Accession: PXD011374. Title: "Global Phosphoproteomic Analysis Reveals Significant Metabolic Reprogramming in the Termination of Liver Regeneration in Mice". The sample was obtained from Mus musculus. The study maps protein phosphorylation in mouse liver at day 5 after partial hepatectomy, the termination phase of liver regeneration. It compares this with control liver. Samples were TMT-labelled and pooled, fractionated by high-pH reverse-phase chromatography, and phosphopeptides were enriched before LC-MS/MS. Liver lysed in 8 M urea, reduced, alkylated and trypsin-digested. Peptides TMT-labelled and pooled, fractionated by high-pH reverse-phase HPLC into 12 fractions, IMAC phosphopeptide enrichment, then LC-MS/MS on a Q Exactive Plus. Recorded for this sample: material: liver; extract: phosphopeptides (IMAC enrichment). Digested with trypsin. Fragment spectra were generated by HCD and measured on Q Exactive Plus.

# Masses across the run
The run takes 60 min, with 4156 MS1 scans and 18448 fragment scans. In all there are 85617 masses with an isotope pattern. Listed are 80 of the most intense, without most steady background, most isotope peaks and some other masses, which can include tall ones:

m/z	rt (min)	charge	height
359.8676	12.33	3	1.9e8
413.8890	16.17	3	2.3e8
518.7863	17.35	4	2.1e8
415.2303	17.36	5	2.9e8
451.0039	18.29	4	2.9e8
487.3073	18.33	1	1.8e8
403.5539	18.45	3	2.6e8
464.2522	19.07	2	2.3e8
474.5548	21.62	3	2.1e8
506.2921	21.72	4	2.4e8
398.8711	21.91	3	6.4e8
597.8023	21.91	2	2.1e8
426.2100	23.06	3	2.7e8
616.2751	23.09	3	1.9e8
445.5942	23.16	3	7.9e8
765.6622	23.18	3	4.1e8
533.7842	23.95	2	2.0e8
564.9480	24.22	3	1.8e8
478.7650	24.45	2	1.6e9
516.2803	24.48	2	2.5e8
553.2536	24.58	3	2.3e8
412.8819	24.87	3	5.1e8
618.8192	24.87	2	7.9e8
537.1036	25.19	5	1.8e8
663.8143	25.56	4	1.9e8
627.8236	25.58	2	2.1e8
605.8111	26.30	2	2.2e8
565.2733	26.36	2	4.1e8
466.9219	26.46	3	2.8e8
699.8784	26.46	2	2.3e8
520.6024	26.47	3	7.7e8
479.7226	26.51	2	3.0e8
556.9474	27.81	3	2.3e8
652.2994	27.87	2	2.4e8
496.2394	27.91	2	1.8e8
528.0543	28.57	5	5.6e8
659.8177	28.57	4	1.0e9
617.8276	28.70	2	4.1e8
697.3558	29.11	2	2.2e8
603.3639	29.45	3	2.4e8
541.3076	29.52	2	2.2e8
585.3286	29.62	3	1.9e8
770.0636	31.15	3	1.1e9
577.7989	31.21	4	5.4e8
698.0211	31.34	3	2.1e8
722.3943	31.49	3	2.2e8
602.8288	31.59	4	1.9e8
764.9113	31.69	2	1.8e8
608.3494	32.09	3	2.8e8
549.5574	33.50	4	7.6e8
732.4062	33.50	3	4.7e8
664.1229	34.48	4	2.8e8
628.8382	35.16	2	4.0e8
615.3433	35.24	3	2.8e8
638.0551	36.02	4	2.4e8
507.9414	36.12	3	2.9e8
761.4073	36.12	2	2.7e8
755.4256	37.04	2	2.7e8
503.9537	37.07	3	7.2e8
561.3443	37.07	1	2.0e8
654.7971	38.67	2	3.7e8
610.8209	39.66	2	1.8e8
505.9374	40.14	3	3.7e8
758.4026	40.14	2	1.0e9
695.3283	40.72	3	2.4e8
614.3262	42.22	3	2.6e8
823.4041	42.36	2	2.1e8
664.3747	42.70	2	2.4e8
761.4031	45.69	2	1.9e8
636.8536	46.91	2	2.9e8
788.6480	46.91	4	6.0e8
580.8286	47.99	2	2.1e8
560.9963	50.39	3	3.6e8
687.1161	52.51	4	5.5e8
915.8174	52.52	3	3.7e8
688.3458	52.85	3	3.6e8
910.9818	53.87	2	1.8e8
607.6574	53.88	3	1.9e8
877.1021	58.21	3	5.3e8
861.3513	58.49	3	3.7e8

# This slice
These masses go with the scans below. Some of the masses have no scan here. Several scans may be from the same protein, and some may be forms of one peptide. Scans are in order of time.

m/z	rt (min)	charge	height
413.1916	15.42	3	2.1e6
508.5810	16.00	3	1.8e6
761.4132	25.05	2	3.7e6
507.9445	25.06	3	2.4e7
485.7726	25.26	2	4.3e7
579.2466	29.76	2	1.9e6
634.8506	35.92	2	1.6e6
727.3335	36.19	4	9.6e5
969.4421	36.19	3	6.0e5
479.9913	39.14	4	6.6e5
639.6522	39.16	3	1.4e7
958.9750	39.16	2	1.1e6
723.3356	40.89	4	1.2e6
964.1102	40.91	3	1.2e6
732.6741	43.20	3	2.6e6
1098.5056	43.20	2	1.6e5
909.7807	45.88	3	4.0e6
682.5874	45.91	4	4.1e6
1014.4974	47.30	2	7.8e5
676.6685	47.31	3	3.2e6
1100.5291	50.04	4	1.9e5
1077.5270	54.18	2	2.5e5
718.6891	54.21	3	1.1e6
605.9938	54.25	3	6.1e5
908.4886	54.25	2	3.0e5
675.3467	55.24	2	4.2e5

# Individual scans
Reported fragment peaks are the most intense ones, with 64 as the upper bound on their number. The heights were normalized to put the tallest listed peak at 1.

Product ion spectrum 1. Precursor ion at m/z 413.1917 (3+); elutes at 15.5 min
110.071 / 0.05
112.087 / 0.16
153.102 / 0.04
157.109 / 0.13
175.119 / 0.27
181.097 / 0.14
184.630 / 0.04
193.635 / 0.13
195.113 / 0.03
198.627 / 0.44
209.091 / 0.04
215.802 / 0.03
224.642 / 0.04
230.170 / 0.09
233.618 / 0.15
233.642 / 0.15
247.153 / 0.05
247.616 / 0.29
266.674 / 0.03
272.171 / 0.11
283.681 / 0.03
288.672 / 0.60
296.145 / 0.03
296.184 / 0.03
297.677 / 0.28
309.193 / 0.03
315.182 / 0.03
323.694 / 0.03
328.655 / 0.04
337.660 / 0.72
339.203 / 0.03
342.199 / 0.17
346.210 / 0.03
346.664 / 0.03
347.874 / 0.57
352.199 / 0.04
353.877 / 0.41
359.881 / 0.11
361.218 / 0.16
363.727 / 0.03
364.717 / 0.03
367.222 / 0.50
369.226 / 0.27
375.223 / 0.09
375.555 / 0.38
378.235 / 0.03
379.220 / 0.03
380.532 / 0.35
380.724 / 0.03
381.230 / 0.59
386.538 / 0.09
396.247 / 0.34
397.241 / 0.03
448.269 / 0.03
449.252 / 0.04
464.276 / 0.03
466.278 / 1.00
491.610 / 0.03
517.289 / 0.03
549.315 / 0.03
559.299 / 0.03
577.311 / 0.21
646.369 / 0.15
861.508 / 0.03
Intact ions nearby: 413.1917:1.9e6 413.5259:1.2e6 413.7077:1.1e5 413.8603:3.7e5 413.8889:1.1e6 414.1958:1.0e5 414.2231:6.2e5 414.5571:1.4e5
Assigned peaks: -
Peptide: not identified

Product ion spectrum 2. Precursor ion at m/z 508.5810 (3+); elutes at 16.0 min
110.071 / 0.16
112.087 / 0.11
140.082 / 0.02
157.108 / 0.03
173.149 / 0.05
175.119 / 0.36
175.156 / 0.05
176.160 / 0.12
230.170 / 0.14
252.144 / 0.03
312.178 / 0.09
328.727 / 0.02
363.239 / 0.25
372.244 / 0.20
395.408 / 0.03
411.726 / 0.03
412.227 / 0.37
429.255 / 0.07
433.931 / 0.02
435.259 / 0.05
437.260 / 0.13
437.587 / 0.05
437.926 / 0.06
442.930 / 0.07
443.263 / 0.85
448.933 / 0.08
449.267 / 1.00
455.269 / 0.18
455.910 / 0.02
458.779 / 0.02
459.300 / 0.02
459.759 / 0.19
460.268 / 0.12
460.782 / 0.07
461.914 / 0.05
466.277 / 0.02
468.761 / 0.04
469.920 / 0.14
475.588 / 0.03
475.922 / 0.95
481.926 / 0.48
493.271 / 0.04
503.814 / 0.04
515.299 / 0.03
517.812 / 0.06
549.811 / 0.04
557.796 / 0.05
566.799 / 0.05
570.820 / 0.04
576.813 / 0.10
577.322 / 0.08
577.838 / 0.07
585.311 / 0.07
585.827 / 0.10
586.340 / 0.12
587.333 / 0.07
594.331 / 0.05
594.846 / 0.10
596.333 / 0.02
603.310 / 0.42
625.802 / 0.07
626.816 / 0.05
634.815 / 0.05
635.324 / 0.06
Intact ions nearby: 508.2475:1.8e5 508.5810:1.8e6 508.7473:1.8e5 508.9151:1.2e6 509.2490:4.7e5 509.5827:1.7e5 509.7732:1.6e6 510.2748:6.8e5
Assigned peaks: -
Peptide: none found

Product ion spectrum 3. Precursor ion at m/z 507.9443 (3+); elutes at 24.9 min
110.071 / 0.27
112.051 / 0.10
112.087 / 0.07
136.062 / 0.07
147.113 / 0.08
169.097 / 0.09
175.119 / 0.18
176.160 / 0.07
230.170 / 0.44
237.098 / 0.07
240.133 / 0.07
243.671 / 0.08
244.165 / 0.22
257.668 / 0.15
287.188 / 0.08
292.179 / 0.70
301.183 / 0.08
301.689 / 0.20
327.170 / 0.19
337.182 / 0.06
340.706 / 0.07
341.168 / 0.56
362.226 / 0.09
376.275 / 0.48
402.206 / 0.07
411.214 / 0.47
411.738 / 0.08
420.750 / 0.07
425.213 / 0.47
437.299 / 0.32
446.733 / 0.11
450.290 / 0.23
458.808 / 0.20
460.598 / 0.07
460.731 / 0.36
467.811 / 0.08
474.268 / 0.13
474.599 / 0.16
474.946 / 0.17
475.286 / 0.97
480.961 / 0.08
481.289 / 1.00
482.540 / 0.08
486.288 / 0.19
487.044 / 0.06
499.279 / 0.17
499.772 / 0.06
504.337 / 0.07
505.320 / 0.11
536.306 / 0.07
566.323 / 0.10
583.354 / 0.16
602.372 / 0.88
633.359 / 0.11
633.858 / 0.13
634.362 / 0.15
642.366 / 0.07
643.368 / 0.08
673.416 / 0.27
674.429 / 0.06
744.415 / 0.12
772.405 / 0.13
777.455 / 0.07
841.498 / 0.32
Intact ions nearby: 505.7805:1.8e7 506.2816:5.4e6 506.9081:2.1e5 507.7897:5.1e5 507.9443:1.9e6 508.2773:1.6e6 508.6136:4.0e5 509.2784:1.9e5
Assigned peaks: y(1) (376.275), y(2) (505.320), y(3) (602.372), y(3)++ (301.689), y(6) (841.498), b(2)++ (257.668), b(3)++ (341.168), b(5)++ (425.213), b(6)++ (460.731), b(3)-H3PO4 (583.354), b(3)-H3PO4++ (292.179), b(4)-H3PO4++ (340.706), b(6)-H3PO4++ (411.738), prec-H3PO4+++ (475.286), internal PA (169.097), internal PAA (240.133), imm R-NH3 (112.087), tag ion (230.170)
Peptide: [TMT6plex]-QRS[Phospho]PAAPEK[TMT6plex]
Confidence: 95%

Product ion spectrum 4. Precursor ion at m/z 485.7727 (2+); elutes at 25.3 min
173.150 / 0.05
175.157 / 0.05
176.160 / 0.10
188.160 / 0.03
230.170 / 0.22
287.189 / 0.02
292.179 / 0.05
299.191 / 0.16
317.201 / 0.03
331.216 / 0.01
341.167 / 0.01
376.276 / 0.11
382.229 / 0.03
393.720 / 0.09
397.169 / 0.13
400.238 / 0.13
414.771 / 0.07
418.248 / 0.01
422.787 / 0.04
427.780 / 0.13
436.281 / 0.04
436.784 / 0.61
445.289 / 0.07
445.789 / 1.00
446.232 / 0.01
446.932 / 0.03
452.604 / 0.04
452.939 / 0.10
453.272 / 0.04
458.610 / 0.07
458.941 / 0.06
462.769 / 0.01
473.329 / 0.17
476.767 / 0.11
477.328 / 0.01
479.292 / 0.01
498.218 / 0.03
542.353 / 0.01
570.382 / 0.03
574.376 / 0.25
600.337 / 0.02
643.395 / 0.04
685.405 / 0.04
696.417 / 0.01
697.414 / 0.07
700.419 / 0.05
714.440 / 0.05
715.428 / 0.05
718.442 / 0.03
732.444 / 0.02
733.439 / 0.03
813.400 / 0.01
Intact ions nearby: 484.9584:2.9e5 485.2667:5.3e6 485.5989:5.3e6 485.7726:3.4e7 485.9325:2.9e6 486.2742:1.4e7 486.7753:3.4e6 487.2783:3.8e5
Assigned peaks: -
Peptide: unassigned

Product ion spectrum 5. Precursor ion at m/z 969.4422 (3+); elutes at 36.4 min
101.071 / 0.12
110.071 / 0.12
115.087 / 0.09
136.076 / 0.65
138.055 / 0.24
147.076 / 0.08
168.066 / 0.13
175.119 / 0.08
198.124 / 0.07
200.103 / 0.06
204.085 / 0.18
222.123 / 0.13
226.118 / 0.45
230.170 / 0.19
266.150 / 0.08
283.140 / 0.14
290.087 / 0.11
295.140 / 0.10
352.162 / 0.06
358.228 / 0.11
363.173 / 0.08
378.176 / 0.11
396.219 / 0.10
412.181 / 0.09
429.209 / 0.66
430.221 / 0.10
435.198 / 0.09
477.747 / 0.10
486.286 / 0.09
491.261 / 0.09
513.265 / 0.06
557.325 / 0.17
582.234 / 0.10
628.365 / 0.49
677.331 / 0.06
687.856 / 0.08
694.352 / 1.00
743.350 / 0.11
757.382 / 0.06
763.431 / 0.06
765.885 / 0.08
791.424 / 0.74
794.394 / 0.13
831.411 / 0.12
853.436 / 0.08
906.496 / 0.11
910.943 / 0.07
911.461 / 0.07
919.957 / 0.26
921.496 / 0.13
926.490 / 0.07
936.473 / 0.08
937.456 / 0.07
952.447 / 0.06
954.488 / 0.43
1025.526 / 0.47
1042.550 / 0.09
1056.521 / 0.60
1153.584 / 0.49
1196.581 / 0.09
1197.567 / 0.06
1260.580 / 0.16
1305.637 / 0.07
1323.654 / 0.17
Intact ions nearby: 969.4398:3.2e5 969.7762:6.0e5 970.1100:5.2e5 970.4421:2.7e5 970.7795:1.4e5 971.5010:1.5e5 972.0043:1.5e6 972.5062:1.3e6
Assigned peaks: y(1) (147.076), y(4) (429.209), y(7) (694.352), y(8) (831.411), y(10) (1056.521), y(12) (1260.580), y(14)++ (743.350), b(1) (358.228), b(2) (486.286), b(3) (557.325), b(4) (628.365), b(5) (791.424), b(6) (954.488), b(7) (1025.526), b(8) (1153.584), y(4)-NH3 (412.181), y(7)-NH3 (677.331), y(12)-CH4SO (1196.581), b(6)-H2O (936.473), b(6)-NH3 (937.456), b(10)-H3PO4 (1323.654), a(5) (763.431), a(6) (926.490), internal PQ-CO (198.124), internal QA (200.103), internal PQ (226.118), internal PPA (266.150), internal PQG (283.140), internal PPAPQ (491.261), imm Q (101.071), imm H (110.071), imm Y (136.076), tag ion (230.170)
Peptide: [TMT6plex]-QQAAYYAQTS[Phospho]PQGM[Oxidation]PQHPPAPQGQ
Confidence: 90%
Other contenders: [TMT6plex]-QQAAYYAQT[Phospho]SPQGM[Oxidation]PQHPPAPQGQ (confidence 10%)

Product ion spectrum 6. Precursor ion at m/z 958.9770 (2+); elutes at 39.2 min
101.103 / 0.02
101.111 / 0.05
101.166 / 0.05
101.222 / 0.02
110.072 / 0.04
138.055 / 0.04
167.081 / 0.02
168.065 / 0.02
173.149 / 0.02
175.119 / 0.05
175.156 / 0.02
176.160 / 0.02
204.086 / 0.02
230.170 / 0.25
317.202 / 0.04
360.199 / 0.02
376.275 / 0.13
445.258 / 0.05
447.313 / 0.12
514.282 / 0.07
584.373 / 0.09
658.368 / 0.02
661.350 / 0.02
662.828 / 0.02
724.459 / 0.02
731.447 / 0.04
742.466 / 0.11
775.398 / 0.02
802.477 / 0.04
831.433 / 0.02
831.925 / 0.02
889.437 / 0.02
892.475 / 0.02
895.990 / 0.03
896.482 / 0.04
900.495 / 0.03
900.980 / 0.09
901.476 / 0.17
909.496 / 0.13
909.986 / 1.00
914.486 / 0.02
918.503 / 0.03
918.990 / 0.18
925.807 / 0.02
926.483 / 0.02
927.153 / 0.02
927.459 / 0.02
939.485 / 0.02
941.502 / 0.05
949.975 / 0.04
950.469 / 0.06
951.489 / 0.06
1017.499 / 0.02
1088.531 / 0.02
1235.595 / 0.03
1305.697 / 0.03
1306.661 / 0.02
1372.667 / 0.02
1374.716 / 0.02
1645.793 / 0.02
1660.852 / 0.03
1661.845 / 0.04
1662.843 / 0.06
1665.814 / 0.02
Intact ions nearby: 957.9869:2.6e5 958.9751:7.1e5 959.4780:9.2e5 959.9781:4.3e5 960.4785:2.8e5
Assigned peaks: y(1) (376.275), y(2) (447.313), y(3) (584.373), y(4) (731.447), y(5) (802.477), y(9) (1305.697), b(1) (317.202), b(2) (445.258), y(10)-H3PO4 (1374.716), b(3)-H3PO4 (514.282), b(4)-H3PO4 (661.350), b(5)-H3PO4 (775.398), b(6)-H3PO4 (889.437), b(7)-H3PO4 (1017.499), b(8)-H3PO4 (1088.531), b(9)-H3PO4 (1235.595), b(10)-H3PO4 (1372.667), prec-H3PO4++ (909.986), prec-H2O++ (949.975), prec-NH3++ (950.469), imm H (110.072), tag ion (230.170)
Peptide: [TMT6plex]-SQS[Phospho]FNNQAFHAK[TMT6plex]
Confidence: 99%

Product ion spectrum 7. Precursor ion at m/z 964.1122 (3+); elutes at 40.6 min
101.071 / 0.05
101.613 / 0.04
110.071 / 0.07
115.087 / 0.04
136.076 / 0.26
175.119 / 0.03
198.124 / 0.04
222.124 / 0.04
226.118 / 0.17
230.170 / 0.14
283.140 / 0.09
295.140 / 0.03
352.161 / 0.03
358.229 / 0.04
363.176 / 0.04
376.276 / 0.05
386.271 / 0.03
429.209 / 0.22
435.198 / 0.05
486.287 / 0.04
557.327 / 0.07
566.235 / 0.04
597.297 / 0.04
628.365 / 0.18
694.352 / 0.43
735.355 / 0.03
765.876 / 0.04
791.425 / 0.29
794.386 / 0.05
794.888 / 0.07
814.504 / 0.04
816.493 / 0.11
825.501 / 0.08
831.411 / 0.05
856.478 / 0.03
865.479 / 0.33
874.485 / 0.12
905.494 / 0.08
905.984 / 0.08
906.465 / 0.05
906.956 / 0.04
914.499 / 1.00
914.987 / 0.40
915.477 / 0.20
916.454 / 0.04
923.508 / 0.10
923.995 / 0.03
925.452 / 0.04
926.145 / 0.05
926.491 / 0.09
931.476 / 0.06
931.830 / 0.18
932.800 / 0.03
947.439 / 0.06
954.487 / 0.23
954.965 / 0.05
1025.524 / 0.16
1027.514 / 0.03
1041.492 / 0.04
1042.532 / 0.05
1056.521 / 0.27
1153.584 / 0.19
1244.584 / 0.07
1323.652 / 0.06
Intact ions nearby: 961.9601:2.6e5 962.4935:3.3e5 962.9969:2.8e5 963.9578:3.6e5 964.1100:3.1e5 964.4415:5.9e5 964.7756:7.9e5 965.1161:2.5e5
Compared with scan 5, this peptide measures about 15.99 Da lighter. Shared peaks include scan 5's b(5), b(6), b(7), b(8), y(4), y(7), y(8) and y(10). Shifted by that mass, divided by the ion's charge: that scan's y(12) to 1244.584, y(14)++ to 735.355.
Assigned peaks: y(4) (429.209), y(6) (597.297), y(7) (694.352), y(8) (831.411), y(10) (1056.521), y(12) (1244.584), y(14)++ (735.355), b(1) (358.229), b(2) (486.287), b(3) (557.327), b(4) (628.365), b(5) (791.425), b(6) (954.487), b(7) (1025.524), b(8) (1153.584), b(10)-H3PO4 (1323.652), a(6) (926.491), internal PQG (283.140), internal PQH (363.176), imm Q (101.071), imm H (110.071), imm Y (136.076), tag ion (230.170)
Peptide: [TMT6plex]-QQAAYYAQTS[Phospho]PQGMPQHPPAPQGQ
Confidence: 90%
Other contenders: [TMT6plex]-QQAAYYAQT[Phospho]SPQGMPQHPPAPQGQ (confidence 10%)

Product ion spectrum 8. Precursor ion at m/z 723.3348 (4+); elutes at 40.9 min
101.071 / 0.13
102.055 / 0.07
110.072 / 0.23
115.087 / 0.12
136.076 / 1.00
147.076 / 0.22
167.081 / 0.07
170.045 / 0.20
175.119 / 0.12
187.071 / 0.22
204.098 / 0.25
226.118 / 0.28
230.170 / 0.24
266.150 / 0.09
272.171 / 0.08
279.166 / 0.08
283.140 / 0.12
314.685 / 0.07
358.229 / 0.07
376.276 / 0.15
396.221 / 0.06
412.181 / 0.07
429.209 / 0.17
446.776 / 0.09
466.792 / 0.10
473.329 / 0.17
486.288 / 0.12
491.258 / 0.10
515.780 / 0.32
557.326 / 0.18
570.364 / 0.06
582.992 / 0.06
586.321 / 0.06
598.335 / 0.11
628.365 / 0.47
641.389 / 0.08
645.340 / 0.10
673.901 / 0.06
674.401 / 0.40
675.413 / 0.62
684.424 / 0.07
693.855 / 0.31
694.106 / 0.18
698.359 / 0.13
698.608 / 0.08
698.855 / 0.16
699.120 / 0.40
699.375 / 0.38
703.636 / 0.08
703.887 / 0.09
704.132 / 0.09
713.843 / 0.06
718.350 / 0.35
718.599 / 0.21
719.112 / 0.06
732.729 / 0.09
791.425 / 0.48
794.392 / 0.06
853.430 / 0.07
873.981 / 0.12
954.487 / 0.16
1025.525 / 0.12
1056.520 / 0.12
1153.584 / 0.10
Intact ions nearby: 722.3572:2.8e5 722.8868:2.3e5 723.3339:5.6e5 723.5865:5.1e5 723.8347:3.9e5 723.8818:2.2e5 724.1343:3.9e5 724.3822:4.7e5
Same neutral mass as scan 7, in a different charge state and at about the same time. The peaks in common include scan 7's b(3), b(4), b(5), b(6), b(7), b(8), y(4) and y(10).
Assigned peaks: y(1) (147.076), y(2) (204.098), y(4) (429.209), y(10) (1056.520), b(1) (358.229), b(2) (486.288), b(3) (557.326), b(4) (628.365), b(5) (791.425), b(6) (954.487), b(7) (1025.525), b(8) (1153.584), y(2)-NH3 (187.071), y(4)-NH3 (412.181), internal PPA (266.150), internal PQG (283.140), internal PPAPQ (491.258), imm Q (101.071), imm H (110.072), imm Y (136.076), tag ion (230.170)
Peptide: [TMT6plex]-QQAAYYAQTS[Phospho]PQGMPQHPPAPQGQ
Confidence: 90%
Other contenders: [TMT6plex]-QQAAYYAQT[Phospho]SPQGMPQHPPAPQGQ (confidence 10%)

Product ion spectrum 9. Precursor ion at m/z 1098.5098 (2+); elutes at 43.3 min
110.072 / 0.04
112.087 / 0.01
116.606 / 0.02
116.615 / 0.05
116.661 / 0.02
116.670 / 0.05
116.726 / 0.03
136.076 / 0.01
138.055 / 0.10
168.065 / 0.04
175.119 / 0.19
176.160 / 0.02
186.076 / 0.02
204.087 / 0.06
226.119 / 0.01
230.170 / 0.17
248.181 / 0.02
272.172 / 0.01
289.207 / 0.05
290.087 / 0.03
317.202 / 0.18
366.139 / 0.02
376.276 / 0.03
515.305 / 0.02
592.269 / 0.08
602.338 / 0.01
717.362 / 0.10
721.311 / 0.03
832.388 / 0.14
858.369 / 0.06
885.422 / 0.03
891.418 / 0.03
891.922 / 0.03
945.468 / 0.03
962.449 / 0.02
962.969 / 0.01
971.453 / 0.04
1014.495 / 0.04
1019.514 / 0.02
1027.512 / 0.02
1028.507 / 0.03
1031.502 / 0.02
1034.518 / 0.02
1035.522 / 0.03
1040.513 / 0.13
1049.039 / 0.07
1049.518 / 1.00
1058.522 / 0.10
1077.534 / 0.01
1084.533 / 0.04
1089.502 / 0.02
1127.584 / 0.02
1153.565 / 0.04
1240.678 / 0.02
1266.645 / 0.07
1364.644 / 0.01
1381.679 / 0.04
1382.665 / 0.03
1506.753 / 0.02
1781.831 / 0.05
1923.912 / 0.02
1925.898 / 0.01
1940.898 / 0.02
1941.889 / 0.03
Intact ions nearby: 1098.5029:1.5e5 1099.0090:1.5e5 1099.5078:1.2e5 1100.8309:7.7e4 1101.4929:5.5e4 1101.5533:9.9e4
Assigned peaks: y(1) (175.119), y(5) (592.269), y(6) (721.311), y(7) (858.369), y(8) (971.453), y(9) (1084.533), b(1) (317.202), b(3) (515.305), b(4) (602.338), b(5) (717.362), b(6) (832.388), b(7) (945.468), y(10)-H3PO4 (1153.565), y(11)-H3PO4 (1266.645), y(12)-H3PO4 (1381.679), y(16)-H3PO4 (1781.831), y(16)-H3PO4++ (891.418), b(8)-H3PO4 (1014.495), b(9)-H3PO4 (1127.584), b(12)-H3PO4 (1506.753), b(16)-H3PO4 (1923.912), a(1) (289.207), prec-H3PO4++ (1049.518), prec-H2O++ (1089.502), imm H (110.072), imm R-NH3 (112.087), tag ion (230.170), y(16)-H3PO4++ isotope (891.922)
Peptide: [TMT6plex]-SPTSDDIS[Phospho]LLHESQSDR
Confidence: 99%

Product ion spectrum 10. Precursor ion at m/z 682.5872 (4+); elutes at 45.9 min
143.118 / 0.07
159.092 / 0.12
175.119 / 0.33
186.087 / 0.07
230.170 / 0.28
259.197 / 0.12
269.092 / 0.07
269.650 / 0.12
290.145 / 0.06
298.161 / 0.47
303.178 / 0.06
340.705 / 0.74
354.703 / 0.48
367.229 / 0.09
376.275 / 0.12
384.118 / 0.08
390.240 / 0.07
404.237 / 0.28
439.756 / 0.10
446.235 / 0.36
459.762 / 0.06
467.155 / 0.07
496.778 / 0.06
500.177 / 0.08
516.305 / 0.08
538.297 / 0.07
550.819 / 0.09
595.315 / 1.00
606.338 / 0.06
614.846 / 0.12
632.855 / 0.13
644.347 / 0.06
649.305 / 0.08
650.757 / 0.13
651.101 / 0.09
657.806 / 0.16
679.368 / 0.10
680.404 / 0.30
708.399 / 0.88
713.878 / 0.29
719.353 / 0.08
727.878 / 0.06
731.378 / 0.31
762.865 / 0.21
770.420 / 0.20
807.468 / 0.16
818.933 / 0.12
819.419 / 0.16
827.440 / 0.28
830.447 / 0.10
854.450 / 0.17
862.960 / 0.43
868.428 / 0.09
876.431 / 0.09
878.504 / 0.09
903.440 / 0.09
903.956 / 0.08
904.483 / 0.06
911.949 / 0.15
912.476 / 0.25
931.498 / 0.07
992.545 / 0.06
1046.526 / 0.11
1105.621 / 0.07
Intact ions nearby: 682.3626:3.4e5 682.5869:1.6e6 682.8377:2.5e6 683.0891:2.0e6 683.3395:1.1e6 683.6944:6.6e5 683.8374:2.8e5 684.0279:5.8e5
Assigned peaks: y(1) (175.119), y(2) (290.145), y(4) (446.235), y(6)++ (459.762), y(7)++ (516.305), b(1) (367.229), b(4) (538.297), b(4)++ (269.650), b(5) (595.315), b(5)++ (298.161), b(6) (708.399), b(6)++ (354.703), b(7) (807.468), b(7)++ (404.237), b(8) (878.504), b(8)++ (439.756), b(9) (992.545), b(9)++ (496.778), b(10) (1105.621), y(8)-H3PO4++ (550.819), y(9)-H3PO4++ (614.846), y(10)-H3PO4++ (679.368), y(10)-H2O++ (719.353), y(11)-H3PO4++ (762.865), y(13)-H3PO4++ (876.431), y(14)-H3PO4++ (911.949), y(17)-H3PO4++ (1046.526), a(6) (680.404), internal AN (186.087), tag ion (230.170)
Peptide: [TMT6plex]-HGGGGIVANLS[Phospho]EQS[Phospho]LK[TMT6plex]DGVDR
Confidence: 99%

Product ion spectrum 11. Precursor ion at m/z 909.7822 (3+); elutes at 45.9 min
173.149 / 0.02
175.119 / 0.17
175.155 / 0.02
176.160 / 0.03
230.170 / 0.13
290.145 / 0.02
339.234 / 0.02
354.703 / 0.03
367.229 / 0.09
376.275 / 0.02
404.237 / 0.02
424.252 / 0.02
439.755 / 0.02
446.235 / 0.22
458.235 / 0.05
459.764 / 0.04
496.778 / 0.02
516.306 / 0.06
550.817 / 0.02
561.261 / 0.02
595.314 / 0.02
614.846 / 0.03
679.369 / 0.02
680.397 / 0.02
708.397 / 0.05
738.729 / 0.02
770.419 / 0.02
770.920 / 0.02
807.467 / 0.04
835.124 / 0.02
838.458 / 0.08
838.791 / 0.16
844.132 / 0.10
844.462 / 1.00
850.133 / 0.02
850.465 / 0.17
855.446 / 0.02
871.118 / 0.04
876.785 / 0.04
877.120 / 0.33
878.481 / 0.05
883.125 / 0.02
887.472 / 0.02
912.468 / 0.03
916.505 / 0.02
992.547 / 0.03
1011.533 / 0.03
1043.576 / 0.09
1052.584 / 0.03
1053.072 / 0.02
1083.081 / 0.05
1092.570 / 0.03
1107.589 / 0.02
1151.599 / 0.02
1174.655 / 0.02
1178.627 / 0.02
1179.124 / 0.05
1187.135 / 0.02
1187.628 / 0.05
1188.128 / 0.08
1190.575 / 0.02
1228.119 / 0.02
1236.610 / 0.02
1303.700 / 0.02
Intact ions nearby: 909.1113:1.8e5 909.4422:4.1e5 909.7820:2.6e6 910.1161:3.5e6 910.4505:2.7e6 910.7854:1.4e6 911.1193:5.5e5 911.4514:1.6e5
Same neutral mass as scan 10, in a different charge state and at about the same time. The peaks in common include scan 10's b(8)++, b(9), b(9)++, y(1), y(2), y(4), y(6)++ and y(7)++.
Assigned peaks: y(1) (175.119), y(2) (290.145), y(4) (446.235), y(5) (561.261), y(6)++ (459.764), y(7)++ (516.306), b(1) (367.229), b(2) (424.252), b(5) (595.314), b(6) (708.397), b(6)++ (354.703), b(7) (807.467), b(7)++ (404.237), b(8)++ (439.755), b(9) (992.547), b(9)++ (496.778), y(8)-H3PO4++ (550.817), y(9)-H3PO4++ (614.846), y(10)-H3PO4++ (679.369), b(11)-H3PO4 (1174.655), b(12)-H3PO4 (1303.700), b(17)-H3PO4++ (1092.570), b(20)-H3PO4++ (1228.119), a(1) (339.234), prec-H3PO4+++ (877.120), tag ion (230.170)
Peptide: [TMT6plex]-HGGGGIVANLS[Phospho]EQS[Phospho]LK[TMT6plex]DGVDR
Confidence: 99%

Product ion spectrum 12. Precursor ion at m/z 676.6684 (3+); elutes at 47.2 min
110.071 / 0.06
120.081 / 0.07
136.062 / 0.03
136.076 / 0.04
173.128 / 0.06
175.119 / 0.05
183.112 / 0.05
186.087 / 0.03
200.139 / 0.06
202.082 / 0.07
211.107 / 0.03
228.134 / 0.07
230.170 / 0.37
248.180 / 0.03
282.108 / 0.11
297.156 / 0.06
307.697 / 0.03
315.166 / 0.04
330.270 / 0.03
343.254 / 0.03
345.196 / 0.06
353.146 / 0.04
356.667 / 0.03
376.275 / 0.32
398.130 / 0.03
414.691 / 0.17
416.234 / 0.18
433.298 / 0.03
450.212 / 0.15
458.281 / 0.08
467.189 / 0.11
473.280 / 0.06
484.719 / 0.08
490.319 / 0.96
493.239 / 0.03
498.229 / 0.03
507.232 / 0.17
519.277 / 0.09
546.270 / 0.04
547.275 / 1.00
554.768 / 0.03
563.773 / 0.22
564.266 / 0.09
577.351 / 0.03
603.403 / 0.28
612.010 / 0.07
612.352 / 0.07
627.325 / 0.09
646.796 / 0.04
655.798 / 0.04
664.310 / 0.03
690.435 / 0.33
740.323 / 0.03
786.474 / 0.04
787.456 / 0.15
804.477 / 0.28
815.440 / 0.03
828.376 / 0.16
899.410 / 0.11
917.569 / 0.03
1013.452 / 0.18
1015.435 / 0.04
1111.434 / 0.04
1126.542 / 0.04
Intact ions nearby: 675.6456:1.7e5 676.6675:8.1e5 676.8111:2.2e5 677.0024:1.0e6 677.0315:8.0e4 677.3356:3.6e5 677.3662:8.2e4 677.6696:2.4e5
Assigned peaks: y(1) (376.275), y(2) (490.319), y(3) (603.403), y(4) (690.435), y(5) (804.477), y(6) (917.569), b(1) (345.196), b(2) (416.234), b(3) (547.275), b(8) (1111.434), y(5)-H2O (786.474), y(5)-NH3 (787.456), b(6)-H3PO4 (828.376), b(7)-H3PO4 (899.410), b(8)-H3PO4 (1013.452), b(9)-H3PO4 (1126.542), a(3) (519.277), internal AN (186.087), internal NL-CO (200.139), internal NS (202.082), internal NL (228.134), internal LNS-H2O (297.156), internal LNS (315.166), tag ion (230.170)
Peptide: [TMT6plex]-DAMPS[Phospho]DANLNSINK[TMT6plex]
Confidence: 99%

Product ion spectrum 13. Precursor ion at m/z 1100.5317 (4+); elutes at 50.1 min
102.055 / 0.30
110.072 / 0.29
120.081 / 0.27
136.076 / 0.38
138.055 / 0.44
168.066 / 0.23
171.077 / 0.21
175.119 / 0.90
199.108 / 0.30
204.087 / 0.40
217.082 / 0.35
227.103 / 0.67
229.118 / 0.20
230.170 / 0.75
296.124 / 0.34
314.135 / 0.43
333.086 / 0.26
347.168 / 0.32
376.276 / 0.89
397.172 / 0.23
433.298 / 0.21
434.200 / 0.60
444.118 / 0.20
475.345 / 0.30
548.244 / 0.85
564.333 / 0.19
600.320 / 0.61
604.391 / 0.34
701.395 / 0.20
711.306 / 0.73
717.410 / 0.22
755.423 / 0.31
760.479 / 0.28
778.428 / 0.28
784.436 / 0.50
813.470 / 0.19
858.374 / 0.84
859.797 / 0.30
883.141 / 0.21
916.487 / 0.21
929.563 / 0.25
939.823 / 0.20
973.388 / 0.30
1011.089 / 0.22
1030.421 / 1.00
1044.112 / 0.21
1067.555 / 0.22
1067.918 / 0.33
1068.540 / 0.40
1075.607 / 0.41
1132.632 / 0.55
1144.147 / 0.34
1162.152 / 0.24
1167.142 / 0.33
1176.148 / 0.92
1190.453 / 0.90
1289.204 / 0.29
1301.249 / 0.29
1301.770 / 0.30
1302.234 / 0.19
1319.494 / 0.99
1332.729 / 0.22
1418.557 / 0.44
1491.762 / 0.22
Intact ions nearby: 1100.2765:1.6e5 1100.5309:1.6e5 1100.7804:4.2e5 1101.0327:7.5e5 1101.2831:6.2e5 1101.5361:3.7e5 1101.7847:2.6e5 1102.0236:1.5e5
Assigned peaks: y(1) (175.119), y(3) (347.168), y(4) (434.200), y(5) (548.244), y(6) (711.306), y(7) (858.374), y(9) (1030.421), y(10) (1190.453), y(11) (1319.494), y(12) (1418.557), b(12)++ (929.563), b(13)++ (1011.089), b(14)++ (1075.607), b(14)+++ (717.410), b(15)++ (1132.632), b(15)+++ (755.423), b(16)++ (1176.148), b(16)+++ (784.436), b(18)++ (1289.204), b(18)+++ (859.797), b(16)-H2O++ (1167.142), internal PT (199.108), internal ES (217.082), internal PE (227.103), internal EV (229.118), internal SPE-H2O (296.124), internal SPE (314.135), internal C[Carbamidomethyl]GD (333.086), imm E (102.055), imm F (120.081), imm Y (136.076), tag ion (230.170)
Peptide: [TMT6plex]-IK[TMT6plex]PTRPLGLFM[Oxidation]EYENSPESTSEVEC[Carbamidomethyl]GDFYNSGDR
Confidence: 99%

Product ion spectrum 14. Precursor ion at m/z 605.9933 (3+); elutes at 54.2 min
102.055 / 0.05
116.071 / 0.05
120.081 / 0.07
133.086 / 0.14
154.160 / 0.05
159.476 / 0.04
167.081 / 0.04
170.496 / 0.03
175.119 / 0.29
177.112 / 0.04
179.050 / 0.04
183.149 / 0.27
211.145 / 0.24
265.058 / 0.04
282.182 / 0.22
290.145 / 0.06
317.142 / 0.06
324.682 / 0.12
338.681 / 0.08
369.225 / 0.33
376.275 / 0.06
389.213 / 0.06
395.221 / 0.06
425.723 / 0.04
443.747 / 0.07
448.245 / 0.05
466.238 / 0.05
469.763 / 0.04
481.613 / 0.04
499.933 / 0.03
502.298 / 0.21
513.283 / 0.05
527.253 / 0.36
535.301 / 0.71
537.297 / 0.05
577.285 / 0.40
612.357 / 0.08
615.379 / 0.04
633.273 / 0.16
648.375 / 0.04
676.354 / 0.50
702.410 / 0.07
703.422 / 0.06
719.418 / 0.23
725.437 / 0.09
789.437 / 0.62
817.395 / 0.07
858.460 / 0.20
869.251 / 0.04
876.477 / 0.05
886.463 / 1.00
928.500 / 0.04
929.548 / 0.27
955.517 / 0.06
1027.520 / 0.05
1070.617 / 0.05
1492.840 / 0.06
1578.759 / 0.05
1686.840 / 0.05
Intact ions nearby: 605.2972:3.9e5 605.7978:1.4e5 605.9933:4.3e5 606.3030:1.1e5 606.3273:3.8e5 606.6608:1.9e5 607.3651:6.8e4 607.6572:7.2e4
Assigned peaks: y(1) (175.119), y(3) (369.225), y(5) (633.273), y(5)++ (317.142), y(7) (817.395), b(2) (448.245), b(3) (577.285), b(4) (676.354), b(5) (789.437), b(8) (1070.617), y(5)-H3PO4 (535.301), y(6)-H3PO4 (648.375), y(7)-H3PO4 (719.418), y(9)-H3PO4 (929.548), b(3)-CH4SO (513.283), b(4)-CH4SO (612.357), b(5)-CH4SO (725.437), internal LP-CO (183.149), internal LP (211.145), internal PS[Phospho] (265.058), internal PLA (282.182), imm E (102.055)
Peptide: [TMT6plex]-AM[Oxidation]EVLPLALPS[Phospho]PPR
Confidence: 99%

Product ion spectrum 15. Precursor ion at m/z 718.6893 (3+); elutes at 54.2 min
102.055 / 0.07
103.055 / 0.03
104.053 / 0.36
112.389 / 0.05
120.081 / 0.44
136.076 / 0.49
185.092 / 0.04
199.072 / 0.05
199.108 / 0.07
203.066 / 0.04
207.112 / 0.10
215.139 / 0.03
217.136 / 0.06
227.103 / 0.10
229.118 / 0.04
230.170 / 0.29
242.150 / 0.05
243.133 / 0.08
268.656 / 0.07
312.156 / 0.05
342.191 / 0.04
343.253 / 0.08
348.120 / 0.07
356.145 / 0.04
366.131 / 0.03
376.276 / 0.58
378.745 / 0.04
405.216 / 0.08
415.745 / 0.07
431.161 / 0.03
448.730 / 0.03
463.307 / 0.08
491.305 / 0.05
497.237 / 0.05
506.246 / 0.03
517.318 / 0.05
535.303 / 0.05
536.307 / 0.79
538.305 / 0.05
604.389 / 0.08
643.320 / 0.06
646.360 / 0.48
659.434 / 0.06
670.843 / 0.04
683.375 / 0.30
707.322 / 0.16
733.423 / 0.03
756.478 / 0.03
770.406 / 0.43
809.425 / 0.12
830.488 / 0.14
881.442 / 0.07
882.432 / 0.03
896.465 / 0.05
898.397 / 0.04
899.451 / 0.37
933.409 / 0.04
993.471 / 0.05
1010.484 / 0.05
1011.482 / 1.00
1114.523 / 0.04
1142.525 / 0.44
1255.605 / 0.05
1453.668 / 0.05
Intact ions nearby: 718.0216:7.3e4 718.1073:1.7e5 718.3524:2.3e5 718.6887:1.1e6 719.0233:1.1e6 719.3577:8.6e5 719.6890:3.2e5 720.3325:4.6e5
Assigned peaks: y(1) (376.276), y(2) (536.307), y(2)++ (268.656), y(3) (683.375), y(3)++ (342.191), y(4) (770.406), y(5) (899.451), b(1) (343.253), b(3) (517.318), b(4) (646.360), b(5) (809.425), b(6) (896.465), b(7) (1011.482), b(8) (1142.525), b(9) (1255.605), y(5)-H2O (881.442), b(7)-H2O (993.471), b(11)-H2O (1453.668), a(8) (1114.523), internal SD (203.066), internal IE-CO (215.139), internal IE (243.133), internal YSD-H2O (348.120), internal YSD (366.131), imm E (102.055), imm M (104.053), imm F (120.081), imm Y (136.076), tag ion (230.170)
Peptide: [TMT6plex]-ISSEYSDMIESFC[Carbamidomethyl]K[TMT6plex]
Confidence: 99%

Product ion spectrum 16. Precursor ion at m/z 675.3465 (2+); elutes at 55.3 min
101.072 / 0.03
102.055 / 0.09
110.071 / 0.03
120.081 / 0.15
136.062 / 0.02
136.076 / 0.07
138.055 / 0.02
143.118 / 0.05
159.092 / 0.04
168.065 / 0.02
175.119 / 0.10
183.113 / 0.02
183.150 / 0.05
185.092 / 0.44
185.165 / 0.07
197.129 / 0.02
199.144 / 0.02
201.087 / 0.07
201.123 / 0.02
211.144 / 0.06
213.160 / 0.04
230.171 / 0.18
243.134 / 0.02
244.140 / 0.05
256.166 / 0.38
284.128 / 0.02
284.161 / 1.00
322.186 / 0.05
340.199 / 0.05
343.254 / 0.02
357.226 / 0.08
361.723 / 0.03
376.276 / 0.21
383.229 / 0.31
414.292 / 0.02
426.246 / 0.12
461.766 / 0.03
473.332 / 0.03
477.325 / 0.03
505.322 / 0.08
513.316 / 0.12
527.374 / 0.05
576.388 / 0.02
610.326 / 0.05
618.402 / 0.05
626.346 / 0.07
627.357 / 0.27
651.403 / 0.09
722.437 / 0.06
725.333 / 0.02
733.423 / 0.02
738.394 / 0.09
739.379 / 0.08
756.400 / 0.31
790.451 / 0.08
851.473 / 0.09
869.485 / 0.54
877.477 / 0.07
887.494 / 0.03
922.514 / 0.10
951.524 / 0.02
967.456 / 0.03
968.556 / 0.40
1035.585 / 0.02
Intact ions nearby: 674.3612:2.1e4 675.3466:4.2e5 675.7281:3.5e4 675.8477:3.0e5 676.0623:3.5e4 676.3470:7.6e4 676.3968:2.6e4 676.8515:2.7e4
Assigned peaks: y(1) (175.119), y(6) (725.333), y(8) (967.456), b(2) (185.092), b(3) (284.161), b(4) (383.229), y(2)-H3PO4 (244.140), y(3)-H3PO4 (357.226), y(5)-H3PO4 (513.316), y(6)-H3PO4 (627.357), y(7)-H3PO4 (756.400), y(8)-H3PO4 (869.485), y(9)-H3PO4 (968.556), b(9)-H2O (877.477), a(3) (256.166), internal VL-CO (185.165), internal VV (199.144), internal VL (213.160), internal LE (243.134), imm E (102.055)
Peptide: [Acetyl]-AAVVLENGVLS[Phospho]R
Confidence: 99%

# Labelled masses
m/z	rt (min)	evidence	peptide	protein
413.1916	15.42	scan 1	not assigned	-
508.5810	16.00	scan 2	not assigned	-
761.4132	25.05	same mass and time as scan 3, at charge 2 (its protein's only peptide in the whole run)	[TMT6plex]-QRS[Phospho]PAAPEK[TMT6plex]	Engase (rests on one peptide)
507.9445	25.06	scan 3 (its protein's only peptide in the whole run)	[TMT6plex]-QRS[Phospho]PAAPEK[TMT6plex]	Engase (rests on one peptide)
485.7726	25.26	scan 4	not assigned	-
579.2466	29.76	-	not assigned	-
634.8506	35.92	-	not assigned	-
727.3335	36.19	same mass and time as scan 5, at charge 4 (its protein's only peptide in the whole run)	[TMT6plex]-QQAAYYAQTS[Phospho]PQGM[Oxidation]PQHPPAPQGQ (site uncertain)	Fubp1 (rests on one peptide)
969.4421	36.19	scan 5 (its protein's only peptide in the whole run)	[TMT6plex]-QQAAYYAQTS[Phospho]PQGM[Oxidation]PQHPPAPQGQ (site uncertain)	Fubp1 (rests on one peptide)
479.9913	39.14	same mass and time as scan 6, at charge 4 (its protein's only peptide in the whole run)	[TMT6plex]-SQS[Phospho]FNNQAFHAK[TMT6plex]	Ppp4r4 (rests on one peptide)
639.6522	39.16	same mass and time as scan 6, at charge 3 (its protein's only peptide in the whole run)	[TMT6plex]-SQS[Phospho]FNNQAFHAK[TMT6plex]	Ppp4r4 (rests on one peptide)
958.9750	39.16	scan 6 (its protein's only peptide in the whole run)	[TMT6plex]-SQS[Phospho]FNNQAFHAK[TMT6plex]	Ppp4r4 (rests on one peptide)
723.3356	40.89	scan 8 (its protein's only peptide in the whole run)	[TMT6plex]-QQAAYYAQTS[Phospho]PQGMPQHPPAPQGQ (site uncertain)	Fubp1 (rests on one peptide)
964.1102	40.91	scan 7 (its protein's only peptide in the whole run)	[TMT6plex]-QQAAYYAQTS[Phospho]PQGMPQHPPAPQGQ (site uncertain)	Fubp1 (rests on one peptide)
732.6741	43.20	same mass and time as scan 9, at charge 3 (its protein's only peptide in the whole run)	[TMT6plex]-SPTSDDIS[Phospho]LLHESQSDR	Rnf11 (rests on one peptide)
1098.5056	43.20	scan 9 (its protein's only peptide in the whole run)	[TMT6plex]-SPTSDDIS[Phospho]LLHESQSDR	Rnf11 (rests on one peptide)
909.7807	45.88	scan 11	[TMT6plex]-HGGGGIVANLS[Phospho]EQS[Phospho]LK[TMT6plex]DGVDR	Ppp1r7
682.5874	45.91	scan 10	[TMT6plex]-HGGGGIVANLS[Phospho]EQS[Phospho]LK[TMT6plex]DGVDR	Ppp1r7
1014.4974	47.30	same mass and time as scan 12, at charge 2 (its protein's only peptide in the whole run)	[TMT6plex]-DAMPS[Phospho]DANLNSINK[TMT6plex]	Ppp3ca (rests on one peptide)
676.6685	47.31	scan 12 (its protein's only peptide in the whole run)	[TMT6plex]-DAMPS[Phospho]DANLNSINK[TMT6plex]	Ppp3ca (rests on one peptide)
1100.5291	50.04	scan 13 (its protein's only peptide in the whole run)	[TMT6plex]-IK[TMT6plex]PTRPLGLFM[Oxidation]EYENSPESTSEVEC[Carbamidomethyl]GDFYNSGDR	Acsm1 (rests on one peptide)
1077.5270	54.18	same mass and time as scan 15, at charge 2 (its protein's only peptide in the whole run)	[TMT6plex]-ISSEYSDMIESFC[Carbamidomethyl]K[TMT6plex]	Ugt2b1 (rests on one peptide)
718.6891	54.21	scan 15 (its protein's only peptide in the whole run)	[TMT6plex]-ISSEYSDMIESFC[Carbamidomethyl]K[TMT6plex]	Ugt2b1 (rests on one peptide)
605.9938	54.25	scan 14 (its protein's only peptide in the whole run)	[TMT6plex]-AM[Oxidation]EVLPLALPS[Phospho]PPR	Atad2b (rests on one peptide)
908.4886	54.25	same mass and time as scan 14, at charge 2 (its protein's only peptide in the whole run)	[TMT6plex]-AM[Oxidation]EVLPLALPS[Phospho]PPR	Atad2b (rests on one peptide)
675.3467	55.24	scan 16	[Acetyl]-AAVVLENGVLS[Phospho]R	Pah